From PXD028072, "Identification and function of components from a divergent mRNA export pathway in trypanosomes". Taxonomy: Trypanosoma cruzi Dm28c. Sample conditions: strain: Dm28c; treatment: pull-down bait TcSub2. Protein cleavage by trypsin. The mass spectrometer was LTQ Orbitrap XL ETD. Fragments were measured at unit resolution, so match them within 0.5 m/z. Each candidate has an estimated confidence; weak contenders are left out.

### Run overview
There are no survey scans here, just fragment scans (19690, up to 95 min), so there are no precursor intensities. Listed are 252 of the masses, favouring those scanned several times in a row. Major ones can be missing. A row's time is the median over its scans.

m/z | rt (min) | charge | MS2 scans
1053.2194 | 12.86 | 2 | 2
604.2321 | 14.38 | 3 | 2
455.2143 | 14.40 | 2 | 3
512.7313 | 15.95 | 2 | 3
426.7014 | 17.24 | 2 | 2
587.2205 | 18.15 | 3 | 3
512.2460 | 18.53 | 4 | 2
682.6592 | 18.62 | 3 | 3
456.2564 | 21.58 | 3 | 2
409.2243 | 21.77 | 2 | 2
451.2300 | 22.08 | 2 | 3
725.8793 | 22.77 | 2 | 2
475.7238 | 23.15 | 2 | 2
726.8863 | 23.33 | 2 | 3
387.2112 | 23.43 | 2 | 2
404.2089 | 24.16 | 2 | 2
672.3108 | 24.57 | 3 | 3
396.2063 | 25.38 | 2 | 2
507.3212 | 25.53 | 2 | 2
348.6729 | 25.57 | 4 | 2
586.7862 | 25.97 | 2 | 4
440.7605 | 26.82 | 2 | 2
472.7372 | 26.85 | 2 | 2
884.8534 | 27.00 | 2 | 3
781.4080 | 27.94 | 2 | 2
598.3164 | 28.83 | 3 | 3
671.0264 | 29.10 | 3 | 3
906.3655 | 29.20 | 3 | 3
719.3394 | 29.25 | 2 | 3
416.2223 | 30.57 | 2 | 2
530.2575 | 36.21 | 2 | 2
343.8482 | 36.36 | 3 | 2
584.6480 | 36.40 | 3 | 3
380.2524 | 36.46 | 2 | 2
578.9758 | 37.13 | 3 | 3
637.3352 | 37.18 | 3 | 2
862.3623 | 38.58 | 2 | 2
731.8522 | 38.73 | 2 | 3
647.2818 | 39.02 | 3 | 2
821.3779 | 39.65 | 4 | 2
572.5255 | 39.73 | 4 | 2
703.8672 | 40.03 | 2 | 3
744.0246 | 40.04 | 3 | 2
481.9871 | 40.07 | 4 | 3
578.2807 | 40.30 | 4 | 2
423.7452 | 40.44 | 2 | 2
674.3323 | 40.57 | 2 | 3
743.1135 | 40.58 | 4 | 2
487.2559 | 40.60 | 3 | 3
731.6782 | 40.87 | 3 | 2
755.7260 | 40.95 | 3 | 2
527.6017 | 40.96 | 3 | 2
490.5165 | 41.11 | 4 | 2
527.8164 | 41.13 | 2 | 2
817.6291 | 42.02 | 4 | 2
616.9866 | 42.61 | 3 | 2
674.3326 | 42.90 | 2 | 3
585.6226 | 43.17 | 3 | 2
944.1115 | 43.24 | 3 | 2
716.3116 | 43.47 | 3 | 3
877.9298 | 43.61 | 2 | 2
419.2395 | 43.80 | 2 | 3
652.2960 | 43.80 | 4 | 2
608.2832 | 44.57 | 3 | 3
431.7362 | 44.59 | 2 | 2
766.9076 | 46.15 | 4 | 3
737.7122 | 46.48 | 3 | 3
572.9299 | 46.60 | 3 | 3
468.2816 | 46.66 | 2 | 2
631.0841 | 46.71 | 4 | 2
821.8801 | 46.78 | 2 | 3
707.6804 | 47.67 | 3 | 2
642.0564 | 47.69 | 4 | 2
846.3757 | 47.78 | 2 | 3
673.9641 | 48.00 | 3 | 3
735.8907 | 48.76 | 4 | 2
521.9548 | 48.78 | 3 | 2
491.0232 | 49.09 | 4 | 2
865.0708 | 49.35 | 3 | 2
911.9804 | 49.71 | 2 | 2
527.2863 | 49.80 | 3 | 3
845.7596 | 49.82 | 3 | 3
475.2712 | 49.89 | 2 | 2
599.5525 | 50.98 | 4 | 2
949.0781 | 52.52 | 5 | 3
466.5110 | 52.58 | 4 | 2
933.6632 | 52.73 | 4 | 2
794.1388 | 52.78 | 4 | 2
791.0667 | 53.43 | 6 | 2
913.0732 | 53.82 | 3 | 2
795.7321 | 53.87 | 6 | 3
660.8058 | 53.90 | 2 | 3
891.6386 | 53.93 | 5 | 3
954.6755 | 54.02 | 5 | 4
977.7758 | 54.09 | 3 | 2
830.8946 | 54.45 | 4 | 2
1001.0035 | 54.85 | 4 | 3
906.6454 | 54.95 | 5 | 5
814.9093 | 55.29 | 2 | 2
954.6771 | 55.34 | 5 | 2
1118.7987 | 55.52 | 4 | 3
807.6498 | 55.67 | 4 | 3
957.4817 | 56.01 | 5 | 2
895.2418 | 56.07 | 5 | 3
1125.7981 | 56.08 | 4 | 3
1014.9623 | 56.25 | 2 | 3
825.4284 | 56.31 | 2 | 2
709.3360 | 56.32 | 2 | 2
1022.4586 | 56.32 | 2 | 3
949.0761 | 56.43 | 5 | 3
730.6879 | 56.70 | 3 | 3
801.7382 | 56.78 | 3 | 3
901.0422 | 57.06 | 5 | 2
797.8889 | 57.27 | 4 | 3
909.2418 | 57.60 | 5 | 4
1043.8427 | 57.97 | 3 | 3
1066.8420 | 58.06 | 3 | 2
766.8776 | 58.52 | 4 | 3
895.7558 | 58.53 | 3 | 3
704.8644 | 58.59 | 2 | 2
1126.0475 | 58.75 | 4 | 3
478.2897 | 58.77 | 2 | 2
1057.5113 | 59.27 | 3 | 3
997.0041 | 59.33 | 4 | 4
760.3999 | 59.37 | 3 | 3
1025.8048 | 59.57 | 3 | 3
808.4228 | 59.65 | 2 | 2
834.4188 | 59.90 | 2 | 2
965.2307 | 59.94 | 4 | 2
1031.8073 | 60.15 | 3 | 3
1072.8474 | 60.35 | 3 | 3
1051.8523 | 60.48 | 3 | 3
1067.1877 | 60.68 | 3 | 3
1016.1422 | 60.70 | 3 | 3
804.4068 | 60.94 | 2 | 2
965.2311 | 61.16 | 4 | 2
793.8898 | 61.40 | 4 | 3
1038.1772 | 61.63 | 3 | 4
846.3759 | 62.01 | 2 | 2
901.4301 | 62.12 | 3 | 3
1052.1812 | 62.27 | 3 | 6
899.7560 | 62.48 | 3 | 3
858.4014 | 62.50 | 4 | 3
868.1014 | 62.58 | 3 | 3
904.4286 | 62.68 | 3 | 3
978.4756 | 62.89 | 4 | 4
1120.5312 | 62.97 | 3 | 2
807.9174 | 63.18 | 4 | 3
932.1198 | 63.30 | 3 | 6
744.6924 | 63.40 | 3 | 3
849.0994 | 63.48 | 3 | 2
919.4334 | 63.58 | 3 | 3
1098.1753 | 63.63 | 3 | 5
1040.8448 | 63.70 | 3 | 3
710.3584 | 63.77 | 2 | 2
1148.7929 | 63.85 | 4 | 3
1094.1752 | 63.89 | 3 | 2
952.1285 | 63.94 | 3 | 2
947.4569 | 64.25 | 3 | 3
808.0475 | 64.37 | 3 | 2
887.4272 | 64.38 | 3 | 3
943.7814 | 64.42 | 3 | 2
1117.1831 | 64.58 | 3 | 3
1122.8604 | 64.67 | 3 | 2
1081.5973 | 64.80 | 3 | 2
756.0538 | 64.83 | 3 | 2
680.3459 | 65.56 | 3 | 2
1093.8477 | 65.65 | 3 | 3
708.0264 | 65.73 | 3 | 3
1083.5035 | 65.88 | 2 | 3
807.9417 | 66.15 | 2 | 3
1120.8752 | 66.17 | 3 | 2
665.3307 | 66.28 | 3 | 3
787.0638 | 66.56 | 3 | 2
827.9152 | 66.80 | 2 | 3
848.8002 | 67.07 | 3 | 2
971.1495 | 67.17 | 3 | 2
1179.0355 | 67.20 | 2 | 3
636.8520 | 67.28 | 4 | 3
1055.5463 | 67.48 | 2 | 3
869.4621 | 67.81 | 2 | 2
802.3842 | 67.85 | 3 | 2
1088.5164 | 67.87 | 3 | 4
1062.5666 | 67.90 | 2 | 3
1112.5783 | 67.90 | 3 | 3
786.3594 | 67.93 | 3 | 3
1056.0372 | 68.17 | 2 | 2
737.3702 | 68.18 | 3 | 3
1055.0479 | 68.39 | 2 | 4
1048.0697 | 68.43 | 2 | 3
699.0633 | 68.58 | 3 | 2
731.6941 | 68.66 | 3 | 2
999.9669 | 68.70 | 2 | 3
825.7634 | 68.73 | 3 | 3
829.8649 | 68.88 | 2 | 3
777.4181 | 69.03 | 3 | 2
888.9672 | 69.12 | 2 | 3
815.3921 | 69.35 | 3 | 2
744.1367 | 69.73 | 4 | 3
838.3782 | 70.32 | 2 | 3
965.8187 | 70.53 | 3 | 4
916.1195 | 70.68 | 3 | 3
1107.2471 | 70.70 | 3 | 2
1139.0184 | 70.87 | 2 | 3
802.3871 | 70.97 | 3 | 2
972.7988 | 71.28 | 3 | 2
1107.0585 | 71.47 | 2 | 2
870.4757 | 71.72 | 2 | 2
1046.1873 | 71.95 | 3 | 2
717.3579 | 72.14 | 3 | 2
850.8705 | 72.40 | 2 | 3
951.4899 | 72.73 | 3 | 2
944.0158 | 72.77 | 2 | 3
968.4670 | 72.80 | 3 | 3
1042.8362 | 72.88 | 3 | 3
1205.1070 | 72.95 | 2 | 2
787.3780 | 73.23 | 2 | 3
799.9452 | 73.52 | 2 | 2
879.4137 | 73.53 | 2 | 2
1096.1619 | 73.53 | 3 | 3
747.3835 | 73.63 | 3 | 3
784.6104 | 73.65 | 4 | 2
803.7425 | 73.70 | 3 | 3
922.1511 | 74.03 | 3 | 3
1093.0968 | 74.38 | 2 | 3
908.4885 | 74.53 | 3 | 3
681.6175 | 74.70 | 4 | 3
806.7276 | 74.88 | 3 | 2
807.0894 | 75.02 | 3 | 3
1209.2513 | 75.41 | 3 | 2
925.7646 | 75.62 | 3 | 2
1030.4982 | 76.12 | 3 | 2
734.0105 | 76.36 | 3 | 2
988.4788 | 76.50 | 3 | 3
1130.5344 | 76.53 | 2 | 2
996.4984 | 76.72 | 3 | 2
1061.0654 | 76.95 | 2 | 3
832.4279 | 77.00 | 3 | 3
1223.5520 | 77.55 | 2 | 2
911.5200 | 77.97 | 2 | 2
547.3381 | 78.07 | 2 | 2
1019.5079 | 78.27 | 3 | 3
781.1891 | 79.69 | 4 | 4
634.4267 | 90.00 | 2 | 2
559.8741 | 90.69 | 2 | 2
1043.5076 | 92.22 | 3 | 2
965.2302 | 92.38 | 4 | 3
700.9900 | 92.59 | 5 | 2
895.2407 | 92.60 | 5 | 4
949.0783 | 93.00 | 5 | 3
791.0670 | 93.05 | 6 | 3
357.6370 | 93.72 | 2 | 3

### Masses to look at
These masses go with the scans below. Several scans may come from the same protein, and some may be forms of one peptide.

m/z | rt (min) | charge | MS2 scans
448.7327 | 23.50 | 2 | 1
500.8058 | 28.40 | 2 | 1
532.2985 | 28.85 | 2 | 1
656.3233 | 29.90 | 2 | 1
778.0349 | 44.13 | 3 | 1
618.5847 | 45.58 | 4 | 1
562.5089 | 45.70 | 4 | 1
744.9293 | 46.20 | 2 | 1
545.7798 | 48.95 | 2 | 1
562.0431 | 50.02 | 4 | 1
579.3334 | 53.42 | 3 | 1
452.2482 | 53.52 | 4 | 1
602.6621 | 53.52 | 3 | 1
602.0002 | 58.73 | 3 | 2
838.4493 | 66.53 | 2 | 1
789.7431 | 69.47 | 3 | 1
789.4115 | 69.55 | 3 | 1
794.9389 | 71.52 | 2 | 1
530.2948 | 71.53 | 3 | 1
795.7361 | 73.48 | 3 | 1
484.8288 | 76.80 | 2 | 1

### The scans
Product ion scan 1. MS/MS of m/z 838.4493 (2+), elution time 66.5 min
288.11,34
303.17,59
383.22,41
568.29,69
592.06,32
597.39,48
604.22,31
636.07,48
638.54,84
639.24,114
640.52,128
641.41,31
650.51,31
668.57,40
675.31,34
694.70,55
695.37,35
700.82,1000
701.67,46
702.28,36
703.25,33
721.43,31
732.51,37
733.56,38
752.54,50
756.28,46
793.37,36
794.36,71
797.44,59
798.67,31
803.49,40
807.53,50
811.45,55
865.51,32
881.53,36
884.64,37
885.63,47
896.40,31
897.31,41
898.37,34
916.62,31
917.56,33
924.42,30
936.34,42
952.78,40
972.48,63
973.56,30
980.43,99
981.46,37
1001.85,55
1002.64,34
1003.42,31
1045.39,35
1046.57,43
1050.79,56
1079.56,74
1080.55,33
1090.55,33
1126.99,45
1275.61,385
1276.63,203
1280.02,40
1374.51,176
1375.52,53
Peaks accounted for:
288.11 b3
383.22 b4-H2O
568.29 y5
597.39 b6
638.54 y12++
639.24 y6
752.54 y7
793.37 b8-H2O
811.45 b8
865.51 y8
924.42 b9
980.43 y9
981.46 y9 isotope
1079.56 y10
1080.55 y10 isotope
1090.55 b11-H2O
1275.61 y12
1276.63 y12 isotope
Ranking:
1. GETLPVVDLLANGYSK: 0.99
From: Large ribosomal subunit protein uL15 (Tc00.1047053508461.500, Q4E4Q8)

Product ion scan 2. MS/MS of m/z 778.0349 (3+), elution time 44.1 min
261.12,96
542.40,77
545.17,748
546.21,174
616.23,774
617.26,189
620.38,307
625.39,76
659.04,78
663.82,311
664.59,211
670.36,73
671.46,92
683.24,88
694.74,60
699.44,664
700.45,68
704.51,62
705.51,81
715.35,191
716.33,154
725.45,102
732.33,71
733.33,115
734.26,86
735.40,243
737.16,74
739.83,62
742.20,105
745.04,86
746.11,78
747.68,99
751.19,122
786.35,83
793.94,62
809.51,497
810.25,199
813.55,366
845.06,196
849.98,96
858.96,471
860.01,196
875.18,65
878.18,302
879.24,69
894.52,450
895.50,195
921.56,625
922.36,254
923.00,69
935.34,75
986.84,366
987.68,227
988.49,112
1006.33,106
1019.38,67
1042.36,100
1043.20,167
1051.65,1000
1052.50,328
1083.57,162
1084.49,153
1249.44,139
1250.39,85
Peaks accounted for:
542.40 y11++
545.17 y5
546.21 y5 isotope
616.23 y6
617.26 y6 isotope
620.38 y12++
625.39 b11++
663.82 y13++
699.44 y14++
715.35 y7
745.04 y21+++
786.35 y8
809.51 b15++
813.55 y16++
849.98 b16-H2O++
858.96 b16++
878.18 y17++
894.52 b17++
921.56 y18++
935.34 b8
986.84 y19++ or b19++
1006.33 b9
1051.65 y20++
1083.57 y11
1249.44 b11
1250.39 b11 isotope
Ranking:
1. VMEMSEDIASRPAEAVAPSGER: 0.99
From: Uncharacterized protein (TCDM_07327, V5BJD3)

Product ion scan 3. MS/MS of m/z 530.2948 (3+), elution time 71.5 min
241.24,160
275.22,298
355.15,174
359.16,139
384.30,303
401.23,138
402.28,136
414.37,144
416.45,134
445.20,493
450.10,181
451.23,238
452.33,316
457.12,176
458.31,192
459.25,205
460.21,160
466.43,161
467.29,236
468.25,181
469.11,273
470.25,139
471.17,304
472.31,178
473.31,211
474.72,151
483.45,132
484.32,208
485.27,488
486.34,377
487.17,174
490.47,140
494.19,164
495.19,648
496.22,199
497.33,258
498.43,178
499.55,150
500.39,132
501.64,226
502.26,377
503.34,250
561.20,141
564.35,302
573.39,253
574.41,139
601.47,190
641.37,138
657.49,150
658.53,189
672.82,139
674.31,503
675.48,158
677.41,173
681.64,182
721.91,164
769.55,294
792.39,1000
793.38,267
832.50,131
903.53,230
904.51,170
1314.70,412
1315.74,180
Peaks accounted for:
275.22 y2
445.20 y4
452.33 b9++
458.31 y9++
561.20 b5
573.39 y5
601.47 b12++
674.31 b6
675.48 b6 isotope
681.64 y13++
721.91 b14++
832.50 b8
903.53 b9
904.51 b9 isotope
1314.70 b13
1315.74 b13 isotope
Ranking:
1. LNFADISAALQGLKQ: 0.99
From: Uncharacterized protein (TCDM_07327, V5BJD3)

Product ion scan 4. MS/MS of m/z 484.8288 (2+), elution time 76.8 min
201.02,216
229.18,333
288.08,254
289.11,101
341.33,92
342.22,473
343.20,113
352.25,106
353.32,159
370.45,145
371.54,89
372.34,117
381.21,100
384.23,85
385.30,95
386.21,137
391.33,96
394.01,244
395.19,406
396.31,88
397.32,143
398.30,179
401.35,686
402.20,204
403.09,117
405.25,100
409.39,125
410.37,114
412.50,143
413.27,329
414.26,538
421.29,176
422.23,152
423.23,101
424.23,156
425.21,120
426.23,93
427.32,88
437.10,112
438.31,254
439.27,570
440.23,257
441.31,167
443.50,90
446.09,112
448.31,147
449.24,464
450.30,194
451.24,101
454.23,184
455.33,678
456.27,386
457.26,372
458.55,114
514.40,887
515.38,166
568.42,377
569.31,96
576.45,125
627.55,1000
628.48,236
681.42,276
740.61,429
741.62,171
Peaks accounted for:
229.18 b2
342.22 b3
401.35 y3
402.20 y3 isotope
455.33 b4
514.40 y4
515.38 y4 isotope
568.42 b5
569.31 b5 isotope
627.55 y5
628.48 y5 isotope
681.42 b6
740.61 y6
741.62 y6 isotope
Ranking:
1. DLLLLILR: 0.90
2. DLLLIILR: 0.10
From: Putative retrotransposon hot spot (RHS) protein (C4B63_195g5, A0A2V2ULH4)

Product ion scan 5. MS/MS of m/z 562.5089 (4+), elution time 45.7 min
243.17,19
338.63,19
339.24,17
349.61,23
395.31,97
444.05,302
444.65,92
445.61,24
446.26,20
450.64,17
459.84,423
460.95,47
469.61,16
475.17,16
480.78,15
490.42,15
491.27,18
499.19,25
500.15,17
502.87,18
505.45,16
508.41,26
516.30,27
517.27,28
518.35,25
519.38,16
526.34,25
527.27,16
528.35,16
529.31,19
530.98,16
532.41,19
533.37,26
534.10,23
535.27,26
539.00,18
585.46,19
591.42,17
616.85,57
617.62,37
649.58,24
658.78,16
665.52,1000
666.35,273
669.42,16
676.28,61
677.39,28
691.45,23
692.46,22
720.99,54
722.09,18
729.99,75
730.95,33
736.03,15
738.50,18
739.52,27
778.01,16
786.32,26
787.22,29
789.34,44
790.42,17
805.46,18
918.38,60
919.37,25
Peaks accounted for:
395.31 b6++
444.05 y13+++
459.84 b7++
665.52 y13++
729.99 y14++
918.38 b7
919.37 b7 isotope
Ranking:
1. (pyro)-QQHQQREHSAGNGEESAKDK: 0.80
2. other: 0.20
From: Mucin-associated surface protein (MASP) (C3747_16g491, A0A2V2XAA7), if the peptide is right

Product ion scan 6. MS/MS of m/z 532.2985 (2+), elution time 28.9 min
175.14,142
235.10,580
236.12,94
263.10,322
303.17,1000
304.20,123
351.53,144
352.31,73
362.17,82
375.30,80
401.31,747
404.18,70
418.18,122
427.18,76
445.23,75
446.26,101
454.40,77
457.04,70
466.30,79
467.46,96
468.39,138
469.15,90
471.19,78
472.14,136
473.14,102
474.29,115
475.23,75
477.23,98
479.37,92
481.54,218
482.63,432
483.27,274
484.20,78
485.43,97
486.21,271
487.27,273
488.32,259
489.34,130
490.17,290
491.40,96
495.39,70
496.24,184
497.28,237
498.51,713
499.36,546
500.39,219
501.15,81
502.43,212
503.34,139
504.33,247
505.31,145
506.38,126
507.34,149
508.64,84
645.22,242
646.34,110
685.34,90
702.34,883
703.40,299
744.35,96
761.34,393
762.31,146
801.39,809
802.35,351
Peaks accounted for:
175.14 y1
235.10 a2
263.10 b2
303.17 y2
362.17 b3
401.31 y7++
418.18 y3
445.23 b8++
482.63 y8++
645.22 y5
685.34 y6-NH3
702.34 y6
703.40 y6 isotope
744.35 b7-NH3
761.34 b7
762.31 b7 isotope
801.39 y7
802.35 y7 isotope
Ranking:
1. VYVGNIDKR: 0.98
From: Putative RNA-binding protein (C3747_284g156c, A0A2V2UW95)

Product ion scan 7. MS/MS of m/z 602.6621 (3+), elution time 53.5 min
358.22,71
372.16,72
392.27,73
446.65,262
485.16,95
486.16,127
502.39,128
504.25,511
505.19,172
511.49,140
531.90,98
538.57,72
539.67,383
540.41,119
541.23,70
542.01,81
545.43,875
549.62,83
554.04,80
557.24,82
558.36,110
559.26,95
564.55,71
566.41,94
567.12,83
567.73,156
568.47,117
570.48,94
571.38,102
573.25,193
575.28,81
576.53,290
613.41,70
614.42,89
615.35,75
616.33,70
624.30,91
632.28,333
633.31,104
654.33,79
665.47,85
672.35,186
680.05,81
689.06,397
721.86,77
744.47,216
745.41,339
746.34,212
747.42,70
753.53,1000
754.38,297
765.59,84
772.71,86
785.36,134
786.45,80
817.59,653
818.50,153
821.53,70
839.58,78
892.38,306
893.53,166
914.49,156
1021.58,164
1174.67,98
Peaks accounted for:
446.65 y7++
504.25 y4
505.19 y4 isotope
511.49 y8++
545.43 y13+++
567.73 y9++
624.30 y10++
632.28 y5
633.31 y5 isotope
654.33 b6-H2O
672.35 b6
680.05 y11-H2O++
689.06 y11++
745.41 y6
746.34 y6 isotope
753.53 y12++
785.36 b7
786.45 b7 isotope
817.59 y13++
821.53 b14-H2O++
892.38 y7
893.53 y7 isotope
914.49 b8
1021.58 y8
1174.67 b10
Ranking:
1. ATKEELLEFLKPMEK: 0.99
From: Putative RNA-binding protein (C3747_284g156c, A0A2V2UW95)

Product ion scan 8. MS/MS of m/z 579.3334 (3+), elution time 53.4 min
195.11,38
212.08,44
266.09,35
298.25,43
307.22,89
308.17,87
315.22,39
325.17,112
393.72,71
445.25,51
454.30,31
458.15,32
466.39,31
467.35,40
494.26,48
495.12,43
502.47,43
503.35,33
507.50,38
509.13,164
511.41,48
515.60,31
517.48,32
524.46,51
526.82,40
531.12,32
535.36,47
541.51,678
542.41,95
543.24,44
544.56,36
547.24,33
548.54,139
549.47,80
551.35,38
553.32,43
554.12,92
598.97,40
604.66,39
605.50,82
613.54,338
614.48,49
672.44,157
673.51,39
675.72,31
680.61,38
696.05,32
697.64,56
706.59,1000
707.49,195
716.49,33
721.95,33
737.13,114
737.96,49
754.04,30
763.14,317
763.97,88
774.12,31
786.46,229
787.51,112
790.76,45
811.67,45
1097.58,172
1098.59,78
Peaks accounted for:
195.11 b2-NH3
212.08 b2
307.22 b3-H2O
325.17 b3
393.72 y7++
445.25 y4
494.26 b4-NH3
509.13 y13+++
541.51 y14+++
613.54 y11++
672.44 y6
673.51 y6 isotope
706.59 y12++
763.14 y13++
786.46 y7
787.51 y7 isotope
811.67 y14++
1097.58 y10
1098.59 y10 isotope
Ranking:
1. NPLWKPTINLNNLAK: 0.99
From: Large ribosomal subunit protein uL15 (Tc00.1047053508461.500, Q4E4Q8)

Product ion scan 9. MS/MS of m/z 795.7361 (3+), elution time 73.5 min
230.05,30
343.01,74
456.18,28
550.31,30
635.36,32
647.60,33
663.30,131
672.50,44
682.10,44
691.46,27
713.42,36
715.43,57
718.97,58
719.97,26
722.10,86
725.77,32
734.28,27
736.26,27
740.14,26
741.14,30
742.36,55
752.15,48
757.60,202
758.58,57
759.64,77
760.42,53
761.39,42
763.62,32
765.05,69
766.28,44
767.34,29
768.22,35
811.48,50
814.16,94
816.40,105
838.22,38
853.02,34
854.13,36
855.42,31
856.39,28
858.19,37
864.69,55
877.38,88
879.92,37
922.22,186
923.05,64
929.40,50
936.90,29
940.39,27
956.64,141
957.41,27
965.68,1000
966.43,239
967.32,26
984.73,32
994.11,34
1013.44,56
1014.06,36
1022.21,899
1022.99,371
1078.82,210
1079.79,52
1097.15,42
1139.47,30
Peaks accounted for:
230.05 b2
456.18 b4
663.30 y5-NH3 or y11-H2O++
672.50 y11++
722.10 y12++
742.36 b7-NH3
757.60 y13++ or y20+++
814.16 y14++
864.69 y15++
922.22 y16++
956.64 y17-H2O++
965.68 y17++
1022.21 y18++
1078.82 y19++
Ranking:
1. DNIISDTIAVDAVHQLMLC(cam)TR: 0.98
From: Uncharacterized protein (TCDM_07327, V5BJD3)

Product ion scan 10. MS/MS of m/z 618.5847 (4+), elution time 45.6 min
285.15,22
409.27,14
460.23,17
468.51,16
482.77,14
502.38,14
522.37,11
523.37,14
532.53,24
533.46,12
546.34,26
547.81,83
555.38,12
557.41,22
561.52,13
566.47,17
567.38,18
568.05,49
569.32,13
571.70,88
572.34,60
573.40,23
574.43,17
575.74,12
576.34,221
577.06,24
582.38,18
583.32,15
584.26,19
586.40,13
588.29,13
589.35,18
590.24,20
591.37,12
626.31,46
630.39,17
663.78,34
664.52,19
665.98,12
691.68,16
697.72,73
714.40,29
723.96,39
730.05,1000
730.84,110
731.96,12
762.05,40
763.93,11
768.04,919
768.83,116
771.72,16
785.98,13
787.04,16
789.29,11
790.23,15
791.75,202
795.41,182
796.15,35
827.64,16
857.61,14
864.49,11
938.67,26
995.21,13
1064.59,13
Peaks accounted for:
285.15 b3
626.31 y18+++
663.78 y19+++
697.72 y20+++
730.05 y21+++
768.04 y22+++
791.75 y23+++
795.41 y14++
938.67 y18++
Ranking:
1. VANPTLGGGDRPTHIQNLPAIAMK: 0.95
From: Uncharacterized protein (TCDM_07327, V5BJD3)

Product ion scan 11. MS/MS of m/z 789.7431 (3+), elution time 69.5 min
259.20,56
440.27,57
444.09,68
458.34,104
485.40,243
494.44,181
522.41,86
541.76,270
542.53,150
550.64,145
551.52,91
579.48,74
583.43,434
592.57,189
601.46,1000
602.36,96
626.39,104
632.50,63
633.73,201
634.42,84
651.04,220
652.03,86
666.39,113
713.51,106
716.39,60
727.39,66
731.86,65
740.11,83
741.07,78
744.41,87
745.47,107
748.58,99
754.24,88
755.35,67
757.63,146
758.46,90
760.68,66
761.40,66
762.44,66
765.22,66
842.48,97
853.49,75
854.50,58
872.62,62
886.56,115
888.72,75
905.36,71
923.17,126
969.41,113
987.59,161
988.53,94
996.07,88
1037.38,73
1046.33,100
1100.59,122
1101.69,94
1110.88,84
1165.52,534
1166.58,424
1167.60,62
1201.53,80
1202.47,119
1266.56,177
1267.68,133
Peaks accounted for:
259.20 y2-NH3
494.44 b9++
522.41 y4
541.76 b10-H2O++
550.64 b10++
583.43 y10++
601.46 b11++
626.39 b6
633.73 y11++
731.86 y13-H2O++
748.58 b14-H2O++
757.63 b14++
853.49 y7
886.56 b8
923.17 b17++
969.41 b9-H2O
987.59 b9
988.53 b9 isotope
1046.33 b19++
1100.59 b10
1101.69 b10 isotope
1110.88 b20++
1165.52 y10
1166.58 y10 isotope
1201.53 b11
1266.56 y11
1267.68 y11 isotope
Ranking:
1. RPPGFAFLTITPSQAMEFVEK as its M+1 isotope: 0.95
From: Putative RNA-binding protein (C3747_284g156c, A0A2V2UW95)

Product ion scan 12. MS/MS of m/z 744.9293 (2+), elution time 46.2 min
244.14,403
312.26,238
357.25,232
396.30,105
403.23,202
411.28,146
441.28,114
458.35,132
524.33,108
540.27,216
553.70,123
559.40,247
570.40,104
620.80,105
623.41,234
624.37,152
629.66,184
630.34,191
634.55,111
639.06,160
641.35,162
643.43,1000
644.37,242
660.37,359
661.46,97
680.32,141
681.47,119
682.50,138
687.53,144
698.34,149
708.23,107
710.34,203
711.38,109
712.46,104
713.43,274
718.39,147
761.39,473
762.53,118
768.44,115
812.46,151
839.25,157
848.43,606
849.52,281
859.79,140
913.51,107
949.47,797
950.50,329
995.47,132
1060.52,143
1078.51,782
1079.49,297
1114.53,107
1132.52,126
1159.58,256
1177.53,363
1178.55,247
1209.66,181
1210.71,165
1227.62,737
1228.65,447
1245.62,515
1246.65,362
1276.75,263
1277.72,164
Peaks accounted for:
244.14 y2
312.26 b3
357.25 y3
411.28 b4
458.35 y4
540.27 b5
559.40 y5
623.41 b6-H2O
639.06 y12++
641.35 b6
660.37 y6
661.46 y6 isotope
710.34 b7-H2O
711.38 b7-H2O isotope
761.39 y7
762.53 y7 isotope
848.43 y8
849.52 y8 isotope
949.47 y9
950.50 y9 isotope
1060.52 y10-H2O
1078.51 y10
1079.49 y10 isotope
1114.53 b11-H2O
1132.52 b11
1159.58 y11-H2O
1177.53 y11
1178.55 y11 isotope
1227.62 b12-H2O
1228.65 b12-H2O isotope
1245.62 b12
1246.65 b12 isotope
1276.75 y12
1277.72 y12 isotope
Ranking:
1. VLVVETSTTTTLPK: 0.99
From: Putative RNA-binding protein (C3747_284g156c, A0A2V2UW95)

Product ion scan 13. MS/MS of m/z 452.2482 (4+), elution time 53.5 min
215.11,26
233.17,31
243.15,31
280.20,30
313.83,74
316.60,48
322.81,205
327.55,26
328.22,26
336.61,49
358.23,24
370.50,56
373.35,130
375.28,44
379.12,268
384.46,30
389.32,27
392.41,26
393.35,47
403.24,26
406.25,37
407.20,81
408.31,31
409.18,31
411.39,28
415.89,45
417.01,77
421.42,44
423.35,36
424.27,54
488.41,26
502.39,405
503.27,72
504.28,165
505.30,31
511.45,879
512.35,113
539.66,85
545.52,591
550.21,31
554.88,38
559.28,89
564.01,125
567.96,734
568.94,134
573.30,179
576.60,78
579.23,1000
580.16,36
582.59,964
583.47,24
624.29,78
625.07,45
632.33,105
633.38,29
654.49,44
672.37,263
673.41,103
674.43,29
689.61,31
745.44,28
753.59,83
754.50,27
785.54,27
The same neutral mass as scan 7, in a different charge state and at about the same time. Recurring here: that scan's b7, y4, y5, y6, y8++, y9++, y12++ and y13+++.
Peaks accounted for:
373.35 y6++
379.12 y9+++
407.20 y3
408.31 y3 isotope
504.28 y4
505.30 y4 isotope
511.45 y8++
545.52 y13+++
559.28 b5
567.96 y9++
632.33 y5
633.38 y5 isotope
672.37 b6
673.41 b6 isotope
745.44 y6
753.59 y12++
785.54 b7
Ranking:
1. ATKEELLEFLKPMEK: 0.99
From: Putative RNA-binding protein (C3747_284g156c, A0A2V2UW95)

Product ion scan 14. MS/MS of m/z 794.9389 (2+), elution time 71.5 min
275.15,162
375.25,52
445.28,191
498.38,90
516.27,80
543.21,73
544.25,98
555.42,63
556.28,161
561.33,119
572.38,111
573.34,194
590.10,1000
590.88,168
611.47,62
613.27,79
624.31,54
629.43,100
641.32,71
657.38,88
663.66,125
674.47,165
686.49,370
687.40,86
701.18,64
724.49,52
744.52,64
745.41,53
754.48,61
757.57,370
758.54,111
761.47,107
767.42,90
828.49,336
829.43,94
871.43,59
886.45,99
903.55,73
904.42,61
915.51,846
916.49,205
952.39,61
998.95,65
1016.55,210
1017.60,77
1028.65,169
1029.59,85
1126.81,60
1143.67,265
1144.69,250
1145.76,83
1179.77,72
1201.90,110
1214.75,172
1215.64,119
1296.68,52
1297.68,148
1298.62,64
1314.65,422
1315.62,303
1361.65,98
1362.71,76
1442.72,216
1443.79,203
Same neutral mass as scan 3, in a different charge state and at about the same time. Shared peaks include that scan's b5, b6, b9, b13, y2, y4 and y5.
Peaks accounted for:
275.15 y2
375.25 b3
445.28 y4
543.21 b5-H2O
544.25 b5-NH3
555.42 y5-H2O
556.28 y5-NH3
561.33 b5
572.38 y11++
573.34 y5
657.38 b6-NH3
674.47 b6
686.49 y6
687.40 y6 isotope
744.52 b7-NH3
757.57 y7
758.54 y7 isotope
761.47 b7
828.49 y8
829.43 y8 isotope
886.45 b9-NH3
903.55 b9
915.51 y9
916.49 y9 isotope
1016.55 b10
1017.60 b10 isotope
1028.65 y10
1029.59 y10 isotope
1143.67 y11
1214.75 y12
1215.64 y12 isotope
1296.68 b13-H2O
1297.68 b13-NH3
1298.62 b13-NH3 isotope
1314.65 b13
1315.62 b13 isotope
1361.65 y13
1362.71 y13 isotope
1442.72 b14
1443.79 b14 isotope
Ranking:
1. LNFADISAALQGLKQ: 0.99
From: Uncharacterized protein (TCDM_07327, V5BJD3)

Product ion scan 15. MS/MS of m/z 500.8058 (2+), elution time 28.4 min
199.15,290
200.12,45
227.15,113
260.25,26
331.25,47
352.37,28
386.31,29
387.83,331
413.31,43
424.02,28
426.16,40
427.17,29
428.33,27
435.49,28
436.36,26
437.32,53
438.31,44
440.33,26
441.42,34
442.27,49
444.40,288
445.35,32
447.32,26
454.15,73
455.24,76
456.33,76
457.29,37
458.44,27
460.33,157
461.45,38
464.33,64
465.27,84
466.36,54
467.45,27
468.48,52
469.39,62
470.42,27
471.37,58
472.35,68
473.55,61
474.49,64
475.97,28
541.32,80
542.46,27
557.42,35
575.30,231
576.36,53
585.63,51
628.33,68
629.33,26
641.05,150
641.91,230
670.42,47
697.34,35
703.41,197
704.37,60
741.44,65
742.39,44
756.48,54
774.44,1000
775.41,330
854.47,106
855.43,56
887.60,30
Peaks accounted for:
199.15 a2
227.15 b2
260.25 y2
331.25 y3
387.83 y7++
442.27 y4-H2O
444.40 y8++
460.33 y4
461.45 y4 isotope
541.32 b5
542.46 b5 isotope
575.30 y5
576.36 y5 isotope
670.42 b6
703.41 y6
704.37 y6 isotope
741.44 b7
756.48 y7-H2O
774.44 y7
775.41 y7 isotope
854.47 b8
855.43 b8 isotope
887.60 y8
Ranking:
1. LIAKDEALK: 0.99
From: Large ribosomal subunit protein uL15 (Tc00.1047053508461.500, Q4E4Q8)

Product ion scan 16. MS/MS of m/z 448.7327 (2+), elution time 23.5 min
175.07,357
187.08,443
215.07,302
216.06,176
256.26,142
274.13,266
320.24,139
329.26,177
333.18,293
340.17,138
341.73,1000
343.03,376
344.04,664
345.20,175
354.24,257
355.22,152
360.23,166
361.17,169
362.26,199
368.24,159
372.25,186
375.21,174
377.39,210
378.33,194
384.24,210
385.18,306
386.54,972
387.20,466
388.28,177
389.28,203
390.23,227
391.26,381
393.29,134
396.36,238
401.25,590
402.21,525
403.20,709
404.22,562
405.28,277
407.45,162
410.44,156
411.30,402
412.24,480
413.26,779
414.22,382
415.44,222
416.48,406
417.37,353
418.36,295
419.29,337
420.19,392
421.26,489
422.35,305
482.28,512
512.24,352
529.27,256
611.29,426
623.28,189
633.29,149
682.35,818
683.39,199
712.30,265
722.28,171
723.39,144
Peaks accounted for:
175.07 y1
187.08 a2
215.07 b2
274.13 y2
341.73 y6++
391.26 y7++
411.30 y3
482.28 y4
611.29 y5
623.28 b6
682.35 y6
683.39 y6 isotope
722.28 b7
Ranking:
1. DVAEAHVR: 0.99
From: NAD-dependent epimerase/dehydratase domain-containing protein (TCDM_02811, V5DLY1)

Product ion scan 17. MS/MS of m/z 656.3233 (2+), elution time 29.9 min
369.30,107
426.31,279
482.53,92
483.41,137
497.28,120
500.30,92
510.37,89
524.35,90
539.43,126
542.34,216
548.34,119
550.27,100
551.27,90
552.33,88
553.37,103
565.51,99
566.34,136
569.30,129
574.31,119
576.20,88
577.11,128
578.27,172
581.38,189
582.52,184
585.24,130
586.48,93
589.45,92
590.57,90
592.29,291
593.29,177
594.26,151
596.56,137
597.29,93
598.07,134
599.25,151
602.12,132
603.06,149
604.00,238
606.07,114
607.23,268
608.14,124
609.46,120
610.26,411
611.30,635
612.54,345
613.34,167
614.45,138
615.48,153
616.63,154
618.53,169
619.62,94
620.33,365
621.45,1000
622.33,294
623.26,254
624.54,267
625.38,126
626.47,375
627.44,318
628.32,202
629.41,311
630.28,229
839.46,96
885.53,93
Peaks accounted for: no assignments
Ranking: not identified

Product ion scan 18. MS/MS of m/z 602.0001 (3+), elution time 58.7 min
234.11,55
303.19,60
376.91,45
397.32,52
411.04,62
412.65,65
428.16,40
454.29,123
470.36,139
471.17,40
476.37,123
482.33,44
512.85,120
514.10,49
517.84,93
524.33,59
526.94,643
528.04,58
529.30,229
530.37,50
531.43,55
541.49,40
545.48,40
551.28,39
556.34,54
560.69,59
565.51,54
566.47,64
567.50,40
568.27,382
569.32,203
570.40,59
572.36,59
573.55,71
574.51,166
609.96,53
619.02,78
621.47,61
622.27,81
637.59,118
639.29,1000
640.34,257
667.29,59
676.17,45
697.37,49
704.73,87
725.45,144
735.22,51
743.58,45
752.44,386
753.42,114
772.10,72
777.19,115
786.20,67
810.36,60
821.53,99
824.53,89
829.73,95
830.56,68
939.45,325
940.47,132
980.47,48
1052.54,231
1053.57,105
Relative to scan 1, the neutral mass is about 128.09 Da heavier. Shared peaks include that scan's y5, y6, y7 and y9. Shifted by that mass: that scan's b6 to 725.45 (b7 here), b8 to 939.45 (b9 here), b9 to 1052.54 (b10 here).
Peaks accounted for:
234.11 y2
397.32 y3
412.65 b8++
454.29 y4
470.36 b9++
517.84 b10-H2O++
526.94 b10++
529.30 b5
530.37 b5 isotope
551.28 y5-NH3
568.27 y5
574.51 b11-H2O++
619.02 b12++
622.27 y6-NH3
639.29 y6
640.34 y6 isotope
704.73 b14++
725.45 b7
752.44 y7
753.42 y7 isotope
824.53 b8
829.73 b16++ or y16-H2O++
939.45 b9
940.47 b9 isotope
980.47 y9
1052.54 b10
1053.57 b10 isotope
Ranking:
1. KGETLPVVDLLANGYSK: 0.99
From: Large ribosomal subunit protein uL15 (Tc00.1047053508461.500, Q4E4Q8)

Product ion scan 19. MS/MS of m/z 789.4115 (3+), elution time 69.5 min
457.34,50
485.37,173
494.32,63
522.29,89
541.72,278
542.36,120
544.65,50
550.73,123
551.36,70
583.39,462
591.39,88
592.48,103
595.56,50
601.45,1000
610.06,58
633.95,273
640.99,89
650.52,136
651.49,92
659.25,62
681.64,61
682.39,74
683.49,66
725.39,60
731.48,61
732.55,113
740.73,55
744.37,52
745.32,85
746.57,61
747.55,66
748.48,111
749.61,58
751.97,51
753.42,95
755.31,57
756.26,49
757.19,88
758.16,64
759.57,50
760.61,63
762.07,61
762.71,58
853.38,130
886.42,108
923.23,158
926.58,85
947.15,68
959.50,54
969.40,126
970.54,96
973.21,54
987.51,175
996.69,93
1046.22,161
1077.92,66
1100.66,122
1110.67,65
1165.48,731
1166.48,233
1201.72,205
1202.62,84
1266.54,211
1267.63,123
Peaks accounted for:
494.32 b9++
522.29 y4
550.73 b10++
583.39 y10++
592.48 b11-H2O++
601.45 b11++
633.95 y11++
640.99 b12-H2O++
748.48 b14-H2O++
755.31 b7-H2O
853.38 y7
886.42 b8
923.23 b17++
959.50 a9
969.40 b9-H2O
970.54 b9-H2O isotope
987.51 b9
996.69 b18++
1046.22 b19++
1100.66 b10
1110.67 b20++
1165.48 y10
1166.48 y10 isotope
1201.72 b11
1202.62 b11 isotope
1266.54 y11
1267.63 y11 isotope
Ranking:
1. RPPGFAFLTITPSQAMEFVEK: 0.99
From: Putative RNA-binding protein (C3747_284g156c, A0A2V2UW95)

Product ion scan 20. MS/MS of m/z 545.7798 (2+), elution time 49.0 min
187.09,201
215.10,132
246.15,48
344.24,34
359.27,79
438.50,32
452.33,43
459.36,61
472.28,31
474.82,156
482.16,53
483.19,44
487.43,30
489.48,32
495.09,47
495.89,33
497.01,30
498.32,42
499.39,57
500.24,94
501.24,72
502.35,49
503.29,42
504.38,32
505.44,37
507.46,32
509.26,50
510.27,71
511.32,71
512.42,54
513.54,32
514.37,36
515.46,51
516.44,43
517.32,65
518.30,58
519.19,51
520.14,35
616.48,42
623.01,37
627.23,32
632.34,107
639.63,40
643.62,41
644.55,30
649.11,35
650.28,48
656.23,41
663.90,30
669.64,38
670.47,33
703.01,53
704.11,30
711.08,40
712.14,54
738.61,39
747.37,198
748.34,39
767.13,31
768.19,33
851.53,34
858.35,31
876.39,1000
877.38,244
Peaks accounted for:
187.09 a2
215.10 b2
246.15 y2
344.24 b3
359.27 y3
632.34 y5
747.37 y6
748.34 y6 isotope
858.35 y7-H2O
876.39 y7
877.38 y7 isotope
Ranking:
1. TIEDSWLAR: 0.99
From: Putative RNA-binding protein (C3747_284g156c, A0A2V2UW95)

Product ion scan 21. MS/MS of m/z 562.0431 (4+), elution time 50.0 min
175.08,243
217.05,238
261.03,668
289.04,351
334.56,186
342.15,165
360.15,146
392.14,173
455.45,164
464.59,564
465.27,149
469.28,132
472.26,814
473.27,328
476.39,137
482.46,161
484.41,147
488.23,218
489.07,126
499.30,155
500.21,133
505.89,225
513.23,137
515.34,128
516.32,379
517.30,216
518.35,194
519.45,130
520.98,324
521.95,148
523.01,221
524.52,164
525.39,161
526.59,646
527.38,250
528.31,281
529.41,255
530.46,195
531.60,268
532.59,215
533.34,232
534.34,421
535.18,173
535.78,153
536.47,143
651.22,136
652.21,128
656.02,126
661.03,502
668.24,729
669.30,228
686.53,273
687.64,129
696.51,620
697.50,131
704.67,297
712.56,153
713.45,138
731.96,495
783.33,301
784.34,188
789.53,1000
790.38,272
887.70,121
Peaks accounted for:
175.08 y1
261.03 b2
455.45 b7++
464.59 b12+++
472.26 y4
473.27 y4 isotope
661.03 b11++
668.24 y6
669.30 y6 isotope
696.51 b12++
731.96 b13++
783.33 y7
784.34 y7 isotope
789.53 b14++
887.70 b16++
Ranking:
1. FLHQHVFSLPNAADPVPAER: 0.90
From: Uncharacterized protein (TCDM_07327, V5BJD3)

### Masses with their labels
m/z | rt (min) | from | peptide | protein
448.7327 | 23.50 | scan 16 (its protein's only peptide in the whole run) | DVAEAHVR | NAD-dependent epimerase/dehydratase domain-containing protein (V5DLY1) (rests on one peptide)
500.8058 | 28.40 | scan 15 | LIAKDEALK | Large ribosomal subunit protein uL15 (Q4E4Q8)
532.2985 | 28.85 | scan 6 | VYVGNIDKR | Putative RNA-binding protein (A0A2V2UW95)
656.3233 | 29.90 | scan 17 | not assigned | -
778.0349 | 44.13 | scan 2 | VMEMSEDIASRPAEAVAPSGER | Uncharacterized protein (V5BJD3)
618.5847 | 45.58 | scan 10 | VANPTLGGGDRPTHIQNLPAIAMK | Uncharacterized protein (V5BJD3)
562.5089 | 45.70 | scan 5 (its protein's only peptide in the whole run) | (pyro)-QQHQQREHSAGNGEESAKDK (uncertain) | Mucin-associated surface protein (MASP) (A0A2V2XAA7), if the peptide is right (rests on one peptide)
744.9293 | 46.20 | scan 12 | VLVVETSTTTTLPK | Putative RNA-binding protein (A0A2V2UW95)
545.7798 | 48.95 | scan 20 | TIEDSWLAR | Putative RNA-binding protein (A0A2V2UW95)
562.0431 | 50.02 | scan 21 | FLHQHVFSLPNAADPVPAER | Uncharacterized protein (V5BJD3)
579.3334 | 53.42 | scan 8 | NPLWKPTINLNNLAK | Large ribosomal subunit protein uL15 (Q4E4Q8)
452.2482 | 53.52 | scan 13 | ATKEELLEFLKPMEK | Putative RNA-binding protein (A0A2V2UW95)
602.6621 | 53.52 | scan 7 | ATKEELLEFLKPMEK | Putative RNA-binding protein (A0A2V2UW95)
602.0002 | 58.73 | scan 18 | KGETLPVVDLLANGYSK | Large ribosomal subunit protein uL15 (Q4E4Q8)
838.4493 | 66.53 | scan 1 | GETLPVVDLLANGYSK | Large ribosomal subunit protein uL15 (Q4E4Q8)
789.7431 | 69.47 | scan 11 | RPPGFAFLTITPSQAMEFVEK as its M+1 isotope | Putative RNA-binding protein (A0A2V2UW95)
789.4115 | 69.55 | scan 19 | RPPGFAFLTITPSQAMEFVEK | Putative RNA-binding protein (A0A2V2UW95)
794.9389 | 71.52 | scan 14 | LNFADISAALQGLKQ | Uncharacterized protein (V5BJD3)
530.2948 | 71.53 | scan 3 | LNFADISAALQGLKQ | Uncharacterized protein (V5BJD3)
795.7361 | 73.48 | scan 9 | DNIISDTIAVDAVHQLMLC(cam)TR | Uncharacterized protein (V5BJD3)
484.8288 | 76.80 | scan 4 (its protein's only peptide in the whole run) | DLLLLILR | Putative retrotransposon hot spot (RHS) protein (A0A2V2ULH4) (rests on one peptide)

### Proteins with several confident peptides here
- Scans 1, 8, 15 and 18: 4 peptides of Large ribosomal subunit protein uL15 (Tc00.1047053508461.500, Q4E4Q8). These scans cover residues 66-89 and 92-108 of its 145 residues.
- Scans 2, 3, 9, 10, 14 and 21: 5 peptides of Uncharacterized protein (TCDM_07327, V5BJD3). These scans cover residues 254-274, 307-352, 420-439 and 506-520 of its 520 residues.
- Scans 6, 7, 11, 12, 13, 19 and 20: 5 peptides of Putative RNA-binding protein (C3747_284g156c, A0A2V2UW95). These scans cover residues 4-57 and 67-80 of its 147 residues.